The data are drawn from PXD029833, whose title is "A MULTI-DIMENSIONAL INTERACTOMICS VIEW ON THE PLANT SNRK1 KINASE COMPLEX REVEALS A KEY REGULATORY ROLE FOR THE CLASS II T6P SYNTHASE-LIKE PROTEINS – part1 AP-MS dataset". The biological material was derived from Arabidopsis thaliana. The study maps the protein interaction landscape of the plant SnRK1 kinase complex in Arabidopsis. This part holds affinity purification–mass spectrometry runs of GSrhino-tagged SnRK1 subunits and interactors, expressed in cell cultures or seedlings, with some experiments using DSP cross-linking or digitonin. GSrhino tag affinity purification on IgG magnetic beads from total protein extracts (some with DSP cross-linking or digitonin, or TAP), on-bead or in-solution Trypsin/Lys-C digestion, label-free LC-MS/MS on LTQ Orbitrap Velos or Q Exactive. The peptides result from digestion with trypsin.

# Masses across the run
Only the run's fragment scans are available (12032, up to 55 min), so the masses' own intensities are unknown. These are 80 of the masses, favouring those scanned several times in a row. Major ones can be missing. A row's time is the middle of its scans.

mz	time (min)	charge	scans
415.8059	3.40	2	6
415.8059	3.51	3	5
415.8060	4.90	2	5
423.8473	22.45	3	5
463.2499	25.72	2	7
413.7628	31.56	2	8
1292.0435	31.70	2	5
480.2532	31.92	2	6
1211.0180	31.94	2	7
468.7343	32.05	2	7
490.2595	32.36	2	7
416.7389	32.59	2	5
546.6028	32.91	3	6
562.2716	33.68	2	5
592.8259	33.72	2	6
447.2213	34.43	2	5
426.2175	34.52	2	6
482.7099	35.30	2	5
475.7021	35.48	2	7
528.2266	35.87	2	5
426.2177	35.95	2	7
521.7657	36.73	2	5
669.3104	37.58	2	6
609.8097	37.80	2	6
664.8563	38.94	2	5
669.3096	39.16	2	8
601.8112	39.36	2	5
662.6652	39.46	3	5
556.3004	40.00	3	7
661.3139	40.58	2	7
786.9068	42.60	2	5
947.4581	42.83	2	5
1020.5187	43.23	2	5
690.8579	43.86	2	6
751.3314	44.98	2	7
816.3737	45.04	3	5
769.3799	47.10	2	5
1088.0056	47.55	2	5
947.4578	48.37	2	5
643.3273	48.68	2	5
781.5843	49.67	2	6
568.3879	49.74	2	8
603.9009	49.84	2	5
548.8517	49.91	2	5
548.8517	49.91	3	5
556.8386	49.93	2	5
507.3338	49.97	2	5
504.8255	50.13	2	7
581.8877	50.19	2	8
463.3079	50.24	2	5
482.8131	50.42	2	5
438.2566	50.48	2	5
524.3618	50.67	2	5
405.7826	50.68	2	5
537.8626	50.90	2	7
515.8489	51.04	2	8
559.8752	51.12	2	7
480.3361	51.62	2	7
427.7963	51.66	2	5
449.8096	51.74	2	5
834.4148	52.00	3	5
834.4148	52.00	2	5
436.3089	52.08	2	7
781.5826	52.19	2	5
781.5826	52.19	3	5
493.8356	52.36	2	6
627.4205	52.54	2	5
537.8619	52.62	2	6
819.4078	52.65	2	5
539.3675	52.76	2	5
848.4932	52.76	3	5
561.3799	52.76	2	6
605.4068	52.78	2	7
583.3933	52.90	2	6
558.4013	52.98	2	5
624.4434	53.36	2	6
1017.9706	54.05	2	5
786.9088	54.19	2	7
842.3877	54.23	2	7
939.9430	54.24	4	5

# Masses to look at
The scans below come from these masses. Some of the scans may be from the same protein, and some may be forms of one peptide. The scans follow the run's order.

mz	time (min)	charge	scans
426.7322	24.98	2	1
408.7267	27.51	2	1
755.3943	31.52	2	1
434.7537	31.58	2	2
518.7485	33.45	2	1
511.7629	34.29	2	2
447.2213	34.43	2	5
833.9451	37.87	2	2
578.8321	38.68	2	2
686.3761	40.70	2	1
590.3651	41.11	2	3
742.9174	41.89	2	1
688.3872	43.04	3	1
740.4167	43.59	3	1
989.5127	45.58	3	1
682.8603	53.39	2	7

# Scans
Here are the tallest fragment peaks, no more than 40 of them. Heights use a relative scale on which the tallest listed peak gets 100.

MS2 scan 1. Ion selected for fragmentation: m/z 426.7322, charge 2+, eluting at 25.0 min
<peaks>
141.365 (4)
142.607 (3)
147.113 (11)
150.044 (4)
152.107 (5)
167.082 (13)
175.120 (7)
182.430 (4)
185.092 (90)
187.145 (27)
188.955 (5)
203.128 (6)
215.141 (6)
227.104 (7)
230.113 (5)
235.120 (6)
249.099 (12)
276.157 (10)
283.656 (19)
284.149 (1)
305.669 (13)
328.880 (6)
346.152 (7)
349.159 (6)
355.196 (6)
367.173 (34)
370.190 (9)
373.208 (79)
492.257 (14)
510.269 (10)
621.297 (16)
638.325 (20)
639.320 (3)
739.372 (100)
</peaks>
Proposed sequence: LTQHPEK
Chance of being right: 99%
Peak identities: 147.113 is y1 | 187.145 is a2 | 215.141 is b2 | 227.104 is internal PE | 230.113 is internal TQ | 235.120 is internal HP | 276.157 is y2 | 349.159 is internal TQH-H2O | 355.196 is y3-H2O | 367.173 is internal TQH | 370.190 is y6 2+ | 373.208 is y3 | 492.257 is y4-H2O | 510.269 is y4 | 621.297 is y5-NH3 | 638.325 is y5 | 739.372 is y6

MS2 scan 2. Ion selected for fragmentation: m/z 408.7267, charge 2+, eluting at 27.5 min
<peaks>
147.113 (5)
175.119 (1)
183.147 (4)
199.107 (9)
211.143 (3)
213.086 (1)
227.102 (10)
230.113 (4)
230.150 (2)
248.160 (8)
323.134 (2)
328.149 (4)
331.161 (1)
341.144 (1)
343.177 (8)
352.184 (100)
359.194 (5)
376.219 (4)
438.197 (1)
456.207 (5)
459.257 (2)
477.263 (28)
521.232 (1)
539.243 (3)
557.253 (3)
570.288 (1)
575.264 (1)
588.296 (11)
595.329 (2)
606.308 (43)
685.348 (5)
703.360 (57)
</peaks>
Proposed sequence: LPETQTK
Chance of being right: 99%
Peak identities: 147.113 is y1 | 183.147 is a2 | 199.107 is internal PE-CO | 211.143 is b2 | 227.102 is internal PE | 230.113 is internal TQ | 230.150 is y2-H2O | 248.160 is y2 | 328.149 is internal PET | 331.161 is internal TQT | 343.177 is y6-H2O 2+ | 352.184 is y6 2+ | 359.194 is y3-NH3 | 376.219 is y3 | 456.207 is internal PETQ | 459.257 is y4-H2O | 477.263 is y4 | 557.253 is internal PETQT | 588.296 is y5-H2O | 606.308 is y5 | 685.348 is y6-H2O | 703.360 is y6

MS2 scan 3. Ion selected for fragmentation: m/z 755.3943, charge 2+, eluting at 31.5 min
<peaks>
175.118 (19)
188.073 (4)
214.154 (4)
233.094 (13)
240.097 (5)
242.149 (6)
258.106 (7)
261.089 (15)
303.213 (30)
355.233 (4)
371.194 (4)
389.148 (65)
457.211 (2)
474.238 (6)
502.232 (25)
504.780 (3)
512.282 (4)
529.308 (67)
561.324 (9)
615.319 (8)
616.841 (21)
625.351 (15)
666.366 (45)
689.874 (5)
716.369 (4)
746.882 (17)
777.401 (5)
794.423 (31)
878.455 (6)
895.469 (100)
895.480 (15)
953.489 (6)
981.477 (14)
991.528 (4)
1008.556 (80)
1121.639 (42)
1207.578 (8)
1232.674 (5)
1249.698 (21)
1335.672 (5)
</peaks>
Proposed sequence: MEQLLTQHPEKR
Chance of being right: 99%
Peak identities: 175.118 is y1 | 214.154 is internal QL-CO | 233.094 is a2 | 240.097 is internal EQ-H2O | 242.149 is internal QL | 258.106 is internal EQ | 261.089 is b2 | 303.213 is y2 | 355.233 is internal QLL | 371.194 is internal EQL | 389.148 is b3 | 474.238 is a4 | 502.232 is b4 | 504.780 is y8 2+ | 512.282 is y4-NH3 | 529.308 is y4 | 561.324 is y9 2+ | 615.319 is b5 | 616.841 is y10-NH3 2+ | 625.351 is y10 2+ | 666.366 is y5 | 689.874 is y11 2+ | 716.369 is b6 | 746.882 is precursor-NH3 2+ | 777.401 is y6-NH3 | 794.423 is y6 | 895.480 is y7 | 953.489 is a8 | 981.477 is b8 | 991.528 is y8-NH3 | 1008.556 is y8 | 1121.639 is y9 | 1207.578 is b10 | 1232.674 is y10-NH3 | 1249.698 is y10 | 1335.672 is b11

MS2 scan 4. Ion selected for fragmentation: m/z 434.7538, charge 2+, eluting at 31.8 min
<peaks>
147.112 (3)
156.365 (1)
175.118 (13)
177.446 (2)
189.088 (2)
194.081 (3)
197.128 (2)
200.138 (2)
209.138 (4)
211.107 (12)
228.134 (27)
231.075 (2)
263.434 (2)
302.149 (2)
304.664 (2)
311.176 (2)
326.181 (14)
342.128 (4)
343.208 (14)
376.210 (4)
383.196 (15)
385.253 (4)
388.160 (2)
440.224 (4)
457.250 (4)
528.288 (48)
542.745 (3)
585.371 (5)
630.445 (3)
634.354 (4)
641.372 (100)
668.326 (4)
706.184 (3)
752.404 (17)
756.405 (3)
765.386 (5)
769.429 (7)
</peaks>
Proposed sequence: VQIANPAR
Chance of being right: 99%
Peak identities: 175.118 is y1 | 200.138 is a2 | 211.107 is b2-NH3 | 228.134 is b2 | 326.181 is y3-NH3 | 343.208 is y3 | 440.224 is y4-NH3 | 457.250 is y4 | 528.288 is y5 | 641.372 is y6 | 752.404 is y7-NH3 | 769.429 is y7

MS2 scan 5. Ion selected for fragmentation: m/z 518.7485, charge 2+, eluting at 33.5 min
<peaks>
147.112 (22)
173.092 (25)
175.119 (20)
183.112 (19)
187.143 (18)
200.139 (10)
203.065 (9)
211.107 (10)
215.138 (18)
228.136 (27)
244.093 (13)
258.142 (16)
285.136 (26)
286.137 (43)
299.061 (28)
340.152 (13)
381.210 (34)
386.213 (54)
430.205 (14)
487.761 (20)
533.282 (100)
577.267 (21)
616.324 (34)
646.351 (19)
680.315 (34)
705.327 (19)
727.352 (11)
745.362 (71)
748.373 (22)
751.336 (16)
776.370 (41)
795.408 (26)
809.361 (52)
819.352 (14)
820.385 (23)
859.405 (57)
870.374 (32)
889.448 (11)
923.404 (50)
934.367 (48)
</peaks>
Proposed sequence: INEM[+15.9949]FGRPG
Chance of being right: 99%
Peak identities: 173.092 is y2 | 200.139 is a2 | 211.107 is b2-NH3 | 228.136 is b2 | 340.152 is b3-NH3 | 386.213 is y4 | 533.282 is y5 | 616.324 is y6-CH4SO | 680.315 is y6 | 745.362 is y7-CH4SO | 809.361 is y7 | 859.405 is y8-CH4SO | 923.404 is y8

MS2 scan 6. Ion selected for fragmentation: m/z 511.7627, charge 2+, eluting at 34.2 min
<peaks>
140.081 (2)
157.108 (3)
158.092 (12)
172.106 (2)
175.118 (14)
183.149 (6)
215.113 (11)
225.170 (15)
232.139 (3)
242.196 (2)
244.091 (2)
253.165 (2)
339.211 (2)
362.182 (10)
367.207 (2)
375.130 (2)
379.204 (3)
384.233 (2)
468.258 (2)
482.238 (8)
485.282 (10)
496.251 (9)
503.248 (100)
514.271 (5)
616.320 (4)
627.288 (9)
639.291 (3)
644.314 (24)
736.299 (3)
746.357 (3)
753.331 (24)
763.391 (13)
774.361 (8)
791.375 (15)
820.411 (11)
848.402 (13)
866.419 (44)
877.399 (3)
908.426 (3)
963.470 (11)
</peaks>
Proposed sequence: RINEMFGR
Chance of being right: 99%
Peak identities: 157.108 is y1-H2O | 158.092 is y1-NH3 | 175.118 is y1 | 215.113 is y2-NH3 | 232.139 is y2 | 242.196 is a2 | 244.091 is internal NE | 253.165 is b2-NH3 | 362.182 is y3-NH3 | 367.207 is b3-NH3 | 375.130 is internal NEM | 379.204 is y3 | 384.233 is b3 | 496.251 is b4-NH3 | 503.248 is precursor-NH3 2+ | 616.320 is a5 | 627.288 is b5-NH3 | 639.291 is y5 | 644.314 is b5 | 736.299 is y6-NH3 | 753.331 is y6 | 763.391 is a6 | 774.361 is b6-NH3 | 791.375 is b6 | 820.411 is a7 | 848.402 is b7 | 866.419 is y7

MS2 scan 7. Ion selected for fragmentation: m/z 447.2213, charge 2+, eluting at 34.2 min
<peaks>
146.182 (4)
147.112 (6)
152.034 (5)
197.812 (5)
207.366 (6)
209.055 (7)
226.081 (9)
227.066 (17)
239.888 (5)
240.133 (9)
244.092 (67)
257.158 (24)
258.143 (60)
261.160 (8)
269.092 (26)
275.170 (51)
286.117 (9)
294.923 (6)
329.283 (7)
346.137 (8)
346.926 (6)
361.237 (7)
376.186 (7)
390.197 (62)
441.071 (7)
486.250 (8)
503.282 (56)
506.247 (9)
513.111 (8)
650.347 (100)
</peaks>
Proposed sequence: DQFLDQK
Chance of being right: 99%
Peak identities: 147.112 is y1 | 226.081 is b2-H2O | 227.066 is b2-NH3 | 244.092 is b2 | 257.158 is y2-H2O | 258.143 is y2-NH3 | 261.160 is internal FL | 275.170 is y2 | 376.186 is internal FLD | 390.197 is y3 | 486.250 is y4-NH3 | 503.282 is y4 | 650.347 is y5

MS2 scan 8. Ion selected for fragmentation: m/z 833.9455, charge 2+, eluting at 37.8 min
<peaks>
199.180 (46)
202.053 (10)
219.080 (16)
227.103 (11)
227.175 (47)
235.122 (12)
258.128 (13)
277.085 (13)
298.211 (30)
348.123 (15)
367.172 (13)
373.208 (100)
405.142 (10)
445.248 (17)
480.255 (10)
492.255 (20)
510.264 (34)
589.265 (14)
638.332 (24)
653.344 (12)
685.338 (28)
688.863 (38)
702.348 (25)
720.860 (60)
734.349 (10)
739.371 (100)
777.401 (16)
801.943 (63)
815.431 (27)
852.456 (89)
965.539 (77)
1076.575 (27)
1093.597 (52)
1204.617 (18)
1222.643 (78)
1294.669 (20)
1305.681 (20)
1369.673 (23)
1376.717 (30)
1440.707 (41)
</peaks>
Compared with scan 1, the neutral mass is about 814.43 Da heavier. The peaks in common include scan 1's y3, y4 and y6. Moved by the same mass, divided by the ion's charge: that scan's y6 2+ to 777.401 (y13 2+ here).
Proposed sequence: LLAM[+15.9949]EQLLTQHPEK
Chance of being right: 99%
Peak identities: 199.180 is a2 | 219.080 is internal AM[+15.9949] | 227.103 is internal PE | 227.175 is b2 | 277.085 is internal M[+15.9949]E | 298.211 is b3 | 348.123 is internal AM[+15.9949]E | 367.172 is internal TQH | 373.208 is y3 | 405.142 is internal M[+15.9949]EQ | 445.248 is b4 | 480.255 is internal LTQH | 492.255 is y4-H2O | 510.264 is y4 | 653.344 is y11-CH4SO 2+ | 685.338 is y11 2+ | 688.863 is y12-CH4SO 2+ | 702.348 is b6 | 720.860 is y12 2+ | 739.371 is y6 | 777.401 is y13 2+ | 801.943 is precursor-CH4SO 2+ | 815.431 is b7 | 852.456 is y7 | 965.539 is y8 | 1076.575 is y9-NH3 | 1093.597 is y9 | 1222.643 is y10 | 1294.669 is b11 | 1305.681 is y11-CH4SO | 1369.673 is y11 | 1376.717 is y12-CH4SO | 1440.707 is y12

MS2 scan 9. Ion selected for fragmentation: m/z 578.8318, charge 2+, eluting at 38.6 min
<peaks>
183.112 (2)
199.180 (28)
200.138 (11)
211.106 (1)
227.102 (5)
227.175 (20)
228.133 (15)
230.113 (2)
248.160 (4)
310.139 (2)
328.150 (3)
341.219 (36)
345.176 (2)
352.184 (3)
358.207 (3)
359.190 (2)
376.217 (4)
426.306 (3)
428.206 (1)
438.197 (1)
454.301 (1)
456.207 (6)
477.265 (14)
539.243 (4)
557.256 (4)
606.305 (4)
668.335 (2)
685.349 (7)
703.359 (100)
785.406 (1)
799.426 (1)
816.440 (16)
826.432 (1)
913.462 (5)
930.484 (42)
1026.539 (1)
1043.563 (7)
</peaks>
Compared with scan 2, the neutral mass is about 340.21 Da heavier. Recurring here: scan 2's y2, y3, y4, y5, y6 and y6 2+.
Proposed sequence: ILNLPETQTK
Chance of being right: 99%
Peak identities: 199.180 is a2 | 200.138 is internal LN-CO | 227.102 is internal PE | 227.175 is b2 | 228.133 is internal LN | 230.113 is internal TQ | 248.160 is y2 | 310.139 is internal PET-H2O | 328.150 is internal PET | 341.219 is b3 | 352.184 is y6 2+ | 358.207 is y3-H2O | 359.190 is y3-NH3 | 376.217 is y3 | 426.306 is a4 | 454.301 is b4 | 456.207 is internal PETQ | 477.265 is y4 | 557.256 is internal PETQT | 606.305 is y5 | 685.349 is y6-H2O | 703.359 is y6 | 799.426 is y7-NH3 | 816.440 is y7 | 913.462 is y8-NH3 | 930.484 is y8 | 1026.539 is y9-NH3 | 1043.563 is y9

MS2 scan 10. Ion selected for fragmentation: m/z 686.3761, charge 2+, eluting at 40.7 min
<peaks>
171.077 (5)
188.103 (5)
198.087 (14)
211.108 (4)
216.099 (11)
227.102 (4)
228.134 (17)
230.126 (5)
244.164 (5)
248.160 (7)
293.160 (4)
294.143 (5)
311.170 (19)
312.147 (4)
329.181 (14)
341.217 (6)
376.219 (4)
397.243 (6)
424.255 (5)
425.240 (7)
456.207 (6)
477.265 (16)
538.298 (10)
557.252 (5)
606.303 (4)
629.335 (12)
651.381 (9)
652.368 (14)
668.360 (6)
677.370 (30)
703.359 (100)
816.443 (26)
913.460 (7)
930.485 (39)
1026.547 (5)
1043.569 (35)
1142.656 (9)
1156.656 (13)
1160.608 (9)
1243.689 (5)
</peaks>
Compared with scan 9, this peptide measures about 215.09 Da heavier. The peaks in common include scan 9's y2, y3, y4, y5, y6, y7, y8 and y9.
Proposed sequence: QSILNLPETQTK
Chance of being right: 99%
Peak identities: 188.103 is a2 | 198.087 is b2-H2O | 216.099 is b2 | 227.102 is internal PE | 228.134 is internal LN | 248.160 is y2 | 311.170 is b3-H2O | 329.181 is b3 | 341.217 is internal ILN | 376.219 is y3 | 424.255 is b4-H2O | 425.240 is b4-NH3 | 456.207 is internal PETQ | 477.265 is y4 | 538.298 is b5-H2O | 557.252 is internal PETQT | 606.303 is y5 | 651.381 is b6-H2O | 652.368 is b6-NH3 | 677.370 is precursor-H2O 2+ | 703.359 is y6 | 816.443 is y7 | 913.460 is y8-NH3 | 930.485 is y8 | 1026.547 is y9-NH3 | 1043.569 is y9 | 1156.656 is y10 | 1243.689 is y11

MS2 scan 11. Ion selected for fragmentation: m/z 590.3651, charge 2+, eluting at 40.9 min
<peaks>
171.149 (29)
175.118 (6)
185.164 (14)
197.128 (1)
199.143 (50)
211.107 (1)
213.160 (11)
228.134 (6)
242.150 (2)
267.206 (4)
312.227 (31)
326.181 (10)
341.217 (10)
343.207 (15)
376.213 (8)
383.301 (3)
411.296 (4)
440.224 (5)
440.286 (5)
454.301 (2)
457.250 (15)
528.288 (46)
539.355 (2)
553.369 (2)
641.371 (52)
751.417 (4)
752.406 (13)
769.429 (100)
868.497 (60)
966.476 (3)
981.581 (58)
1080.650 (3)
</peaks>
Against scan 4, the neutral mass is about 311.22 Da heavier. Recurring here: that scan's y1, y3, y4, y5, y6 and y7. Moved by the same mass: that scan's b2 to 539.355 (b5 here).
Proposed sequence: VVLVQIANPAR
Chance of being right: 99%
Peak identities: 171.149 is a2 | 175.118 is y1 | 185.164 is internal VL-CO | 199.143 is b2 | 213.160 is internal VL | 228.134 is internal VQ | 242.150 is internal QI | 312.227 is b3 | 326.181 is y3-NH3 | 341.217 is internal LVQ | 343.207 is y3 | 383.301 is a4 | 411.296 is b4 | 440.224 is y4-NH3 | 440.286 is internal VLVQ | 454.301 is internal LVQI | 457.250 is y4 | 528.288 is y5 | 539.355 is b5 | 641.371 is y6 | 752.406 is y7-NH3 | 769.429 is y7 | 868.497 is y8 | 981.581 is y9 | 1080.650 is y10

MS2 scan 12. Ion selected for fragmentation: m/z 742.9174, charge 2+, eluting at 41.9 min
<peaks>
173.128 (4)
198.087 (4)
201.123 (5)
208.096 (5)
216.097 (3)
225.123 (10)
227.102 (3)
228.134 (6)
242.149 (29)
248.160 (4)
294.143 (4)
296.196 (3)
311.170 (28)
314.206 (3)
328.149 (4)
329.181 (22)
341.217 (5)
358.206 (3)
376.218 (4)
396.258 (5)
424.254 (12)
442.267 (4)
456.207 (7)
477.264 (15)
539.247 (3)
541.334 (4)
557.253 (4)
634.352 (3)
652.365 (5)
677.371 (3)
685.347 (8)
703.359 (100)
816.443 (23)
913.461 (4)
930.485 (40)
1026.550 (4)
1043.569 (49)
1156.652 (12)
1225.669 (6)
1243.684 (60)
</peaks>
Compared with scan 10, this peptide measures about 113.08 Da heavier. The peaks in common include that scan's y3, y4, y6, y7, y8, y9, y10 and y11. Shifted by that mass: that scan's b2 to 329.181 (b3 here), b3 to 442.267 (b4 here).
Proposed sequence: LQSILNLPETQTK
Chance of being right: 99%
Peak identities: 173.128 is internal SI-CO | 198.087 is internal QS-H2O | 201.123 is internal SI | 216.097 is internal QS | 225.123 is b2-NH3 | 227.102 is internal PE | 228.134 is internal LN | 242.149 is b2 | 248.160 is y2 | 296.196 is internal SIL-H2O | 311.170 is b3-H2O | 314.206 is internal SIL | 328.149 is internal PET | 329.181 is b3 | 341.217 is internal ILN | 358.206 is y3-H2O | 376.218 is y3 | 424.254 is b4-H2O | 442.267 is b4 | 456.207 is internal PETQ | 477.264 is y4 | 557.253 is internal PETQT | 652.365 is b6-NH3 | 677.371 is y12-H2O 2+ | 685.347 is y6-H2O | 703.359 is y6 | 816.443 is y7 | 913.461 is y8-NH3 | 930.485 is y8 | 1026.550 is y9-NH3 | 1043.569 is y9 | 1156.652 is y10 | 1225.669 is y11-H2O | 1243.684 is y11

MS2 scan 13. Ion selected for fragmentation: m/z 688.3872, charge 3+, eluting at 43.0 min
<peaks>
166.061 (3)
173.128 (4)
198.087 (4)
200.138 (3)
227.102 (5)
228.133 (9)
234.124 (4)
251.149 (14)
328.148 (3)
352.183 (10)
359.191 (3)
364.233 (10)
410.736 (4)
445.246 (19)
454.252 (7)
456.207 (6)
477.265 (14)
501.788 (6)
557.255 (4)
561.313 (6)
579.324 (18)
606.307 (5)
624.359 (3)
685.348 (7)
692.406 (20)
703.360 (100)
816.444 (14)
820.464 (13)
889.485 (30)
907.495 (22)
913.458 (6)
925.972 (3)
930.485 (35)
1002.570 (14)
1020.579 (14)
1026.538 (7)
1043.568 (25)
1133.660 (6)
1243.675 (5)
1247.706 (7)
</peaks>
Compared with scan 12, this peptide measures about 578.32 Da heavier. Recurring here: that scan's y4, y6, y7, y8, y9 and y11. Shifted by that mass: scan 12's b2 to 820.464 (b7 here), b3 to 907.495 (b8 here), b4 to 1020.579 (b9 here).
Proposed sequence: IHISQLQSILNLPETQTK
Chance of being right: 99%
Peak identities: 200.138 is internal LN-CO | 227.102 is internal PE | 228.133 is internal LN | 251.149 is b2 | 328.148 is internal PET | 352.183 is y6 2+ | 359.191 is y3-NH3 | 364.233 is b3 | 410.736 is b7 2+ | 445.246 is b8-H2O 2+ | 454.252 is b8 2+ | 456.207 is internal PETQ | 477.265 is y4 | 501.788 is b9-H2O 2+ | 557.255 is internal PETQT | 561.313 is b5-H2O | 579.324 is b5 | 606.307 is y5 | 624.359 is b11 2+ | 685.348 is y6-H2O | 692.406 is b6 | 703.360 is y6 | 816.444 is y7 | 820.464 is b7 | 889.485 is b8-H2O | 907.495 is b8 | 913.458 is y8-NH3 | 930.485 is y8 | 1002.570 is b9-H2O | 1020.579 is b9 | 1026.538 is y9-NH3 | 1043.568 is y9 | 1133.660 is b10 | 1243.675 is y11 | 1247.706 is b11

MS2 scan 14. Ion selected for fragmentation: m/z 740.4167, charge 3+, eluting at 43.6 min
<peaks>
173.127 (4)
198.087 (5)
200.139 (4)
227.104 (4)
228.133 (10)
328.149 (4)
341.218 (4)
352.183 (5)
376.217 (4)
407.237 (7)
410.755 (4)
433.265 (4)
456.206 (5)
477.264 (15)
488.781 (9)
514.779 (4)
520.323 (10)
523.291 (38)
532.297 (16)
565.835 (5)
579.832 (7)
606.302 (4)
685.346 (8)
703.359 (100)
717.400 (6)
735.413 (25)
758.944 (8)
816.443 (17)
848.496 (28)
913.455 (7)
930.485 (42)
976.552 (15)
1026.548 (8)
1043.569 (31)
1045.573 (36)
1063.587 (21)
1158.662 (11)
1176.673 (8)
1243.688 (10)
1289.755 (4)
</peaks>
Relative to scan 13, the neutral mass is about 156.09 Da heavier. Recurring here: scan 13's y4, y5, y6, y6 2+, y7, y8, y9 and y11. Shifted by that mass: that scan's b2 to 407.237 (b4 here), b3 to 520.323 (b5 here), b5 to 735.413 (b7 here), b6 to 848.496 (b8 here), b7 to 976.552 (b9 here).
Proposed sequence: VGIHISQLQSILNLPETQTK
Chance of being right: 99%
Peak identities: 200.139 is internal LN-CO | 227.104 is internal PE | 228.133 is internal LN | 328.149 is internal PET | 341.218 is internal ILN | 352.183 is y6 2+ | 376.217 is y3 | 407.237 is b4 | 456.206 is internal PETQ | 477.264 is y4 | 488.781 is b9 2+ | 520.323 is b5 | 523.291 is b10-H2O 2+ | 532.297 is b10 2+ | 579.832 is b11-H2O 2+ | 606.302 is y5 | 685.346 is y6-H2O | 703.359 is y6 | 717.400 is b7-H2O | 735.413 is b7 | 758.944 is b14 2+ | 816.443 is y7 | 848.496 is b8 | 913.455 is y8-NH3 | 930.485 is y8 | 976.552 is b9 | 1026.548 is y9-NH3 | 1043.569 is y9 | 1045.573 is b10-H2O | 1063.587 is b10 | 1158.662 is b11-H2O | 1176.673 is b11 | 1243.688 is y11 | 1289.755 is b12

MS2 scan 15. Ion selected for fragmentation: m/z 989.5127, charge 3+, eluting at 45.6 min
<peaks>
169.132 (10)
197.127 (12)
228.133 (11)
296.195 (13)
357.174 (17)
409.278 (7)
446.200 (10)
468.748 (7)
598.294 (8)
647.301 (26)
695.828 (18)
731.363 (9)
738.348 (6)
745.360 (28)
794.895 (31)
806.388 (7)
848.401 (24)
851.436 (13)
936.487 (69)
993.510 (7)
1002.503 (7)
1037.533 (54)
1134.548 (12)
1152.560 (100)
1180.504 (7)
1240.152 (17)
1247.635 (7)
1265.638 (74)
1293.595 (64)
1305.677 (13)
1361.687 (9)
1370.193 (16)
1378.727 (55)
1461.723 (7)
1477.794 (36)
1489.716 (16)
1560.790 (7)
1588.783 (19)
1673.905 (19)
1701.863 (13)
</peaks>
Proposed sequence: INEMFGRPGYQPVVLIDTPLQFFER
Chance of being right: 99%
Peak identities: 169.132 is internal PV-CO | 197.127 is internal PV | 228.133 is b2 | 296.195 is internal PVV | 357.174 is b3 | 409.278 is internal PVVL | 446.200 is internal PGYQ | 468.748 is y7 2+ | 598.294 is y4 | 647.301 is b11 2+ | 695.828 is b12 2+ | 745.360 is b13 2+ | 794.895 is b14 2+ | 848.401 is b7 | 851.436 is b15 2+ | 936.487 is y7 | 1037.533 is y8 | 1134.548 is y9-H2O | 1152.560 is y9 | 1240.152 is y21 2+ | 1247.635 is y10-H2O | 1265.638 is y10 | 1293.595 is b11 | 1305.677 is y22 2+ | 1370.193 is y23 2+ | 1378.727 is y11 | 1461.723 is a13 | 1477.794 is y12 | 1489.716 is b13 | 1560.790 is a14 | 1588.783 is b14 | 1673.905 is y14 | 1701.863 is b15

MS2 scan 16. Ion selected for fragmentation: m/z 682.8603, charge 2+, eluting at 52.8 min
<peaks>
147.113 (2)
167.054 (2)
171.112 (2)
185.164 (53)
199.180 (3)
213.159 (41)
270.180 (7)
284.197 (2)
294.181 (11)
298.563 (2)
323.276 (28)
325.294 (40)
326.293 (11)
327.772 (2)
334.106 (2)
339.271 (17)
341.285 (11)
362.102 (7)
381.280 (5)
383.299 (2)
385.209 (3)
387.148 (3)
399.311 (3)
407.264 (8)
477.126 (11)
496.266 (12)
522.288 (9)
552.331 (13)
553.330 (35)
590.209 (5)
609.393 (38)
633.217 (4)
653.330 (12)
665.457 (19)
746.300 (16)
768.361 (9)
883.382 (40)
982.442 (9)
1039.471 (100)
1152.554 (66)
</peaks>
Proposed sequence: VLLGVDDMDIFK
Chance of being right: 50%
Runners-up: VILGVDDMDIFK (prob. 50%)
These differ only by I and L, which have the same mass.
Peak identities, assuming the first: 147.113 is y1 | 171.112 is internal LG | 185.164 is a2 | 213.159 is b2 | 270.180 is internal LGV | 284.197 is internal LLG | 294.181 is y2 | 362.102 is internal DDM | 385.209 is internal LGVD | 387.148 is internal GVDD | 407.264 is y3 | 477.126 is internal DDMD | 522.288 is y4 | 653.330 is y5 | 768.361 is y6 | 883.382 is y7 | 982.442 is y8 | 1039.471 is y9 | 1152.554 is y10

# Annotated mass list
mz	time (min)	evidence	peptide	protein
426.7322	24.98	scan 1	LTQHPEK	TPS5
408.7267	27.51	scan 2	LPETQTK	TPS5
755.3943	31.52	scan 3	MEQLLTQHPEKR	TPS5
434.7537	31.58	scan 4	VQIANPAR	TPS5 (or a close relative)
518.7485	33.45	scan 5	INEM[+15.9949]FGRPG	TPS5
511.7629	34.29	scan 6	RINEMFGR	TPS5
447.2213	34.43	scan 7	DQFLDQK	TPS5
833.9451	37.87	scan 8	LLAM[+15.9949]EQLLTQHPEK	TPS5
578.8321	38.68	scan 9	ILNLPETQTK	TPS5
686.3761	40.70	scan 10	QSILNLPETQTK	TPS5
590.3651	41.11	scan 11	VVLVQIANPAR	TPS5 (or a close relative)
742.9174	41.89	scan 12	LQSILNLPETQTK	TPS5
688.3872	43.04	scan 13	IHISQLQSILNLPETQTK	TPS5
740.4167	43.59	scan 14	VGIHISQLQSILNLPETQTK	TPS5
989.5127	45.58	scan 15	INEMFGRPGYQPVVLIDTPLQFFER	TPS5
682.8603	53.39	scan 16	VLLGVDDMDIFK (I or L uncertain)	TPS5

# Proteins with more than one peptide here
- Scans 1, 2, 3, 4, 5, 6, 7, 8, 9, 10, 11, 12, 13, 14, 15 and 16: 16 peptides of Alpha,alpha-trehalose-phosphate synthase [UDP-forming] 5 (TPS5, O23617). These scans cover residues 304-323, 329-347, 353-367, 370-380 and 399-424 of its 862 residues. 2 of the peptides could also come from a close relative.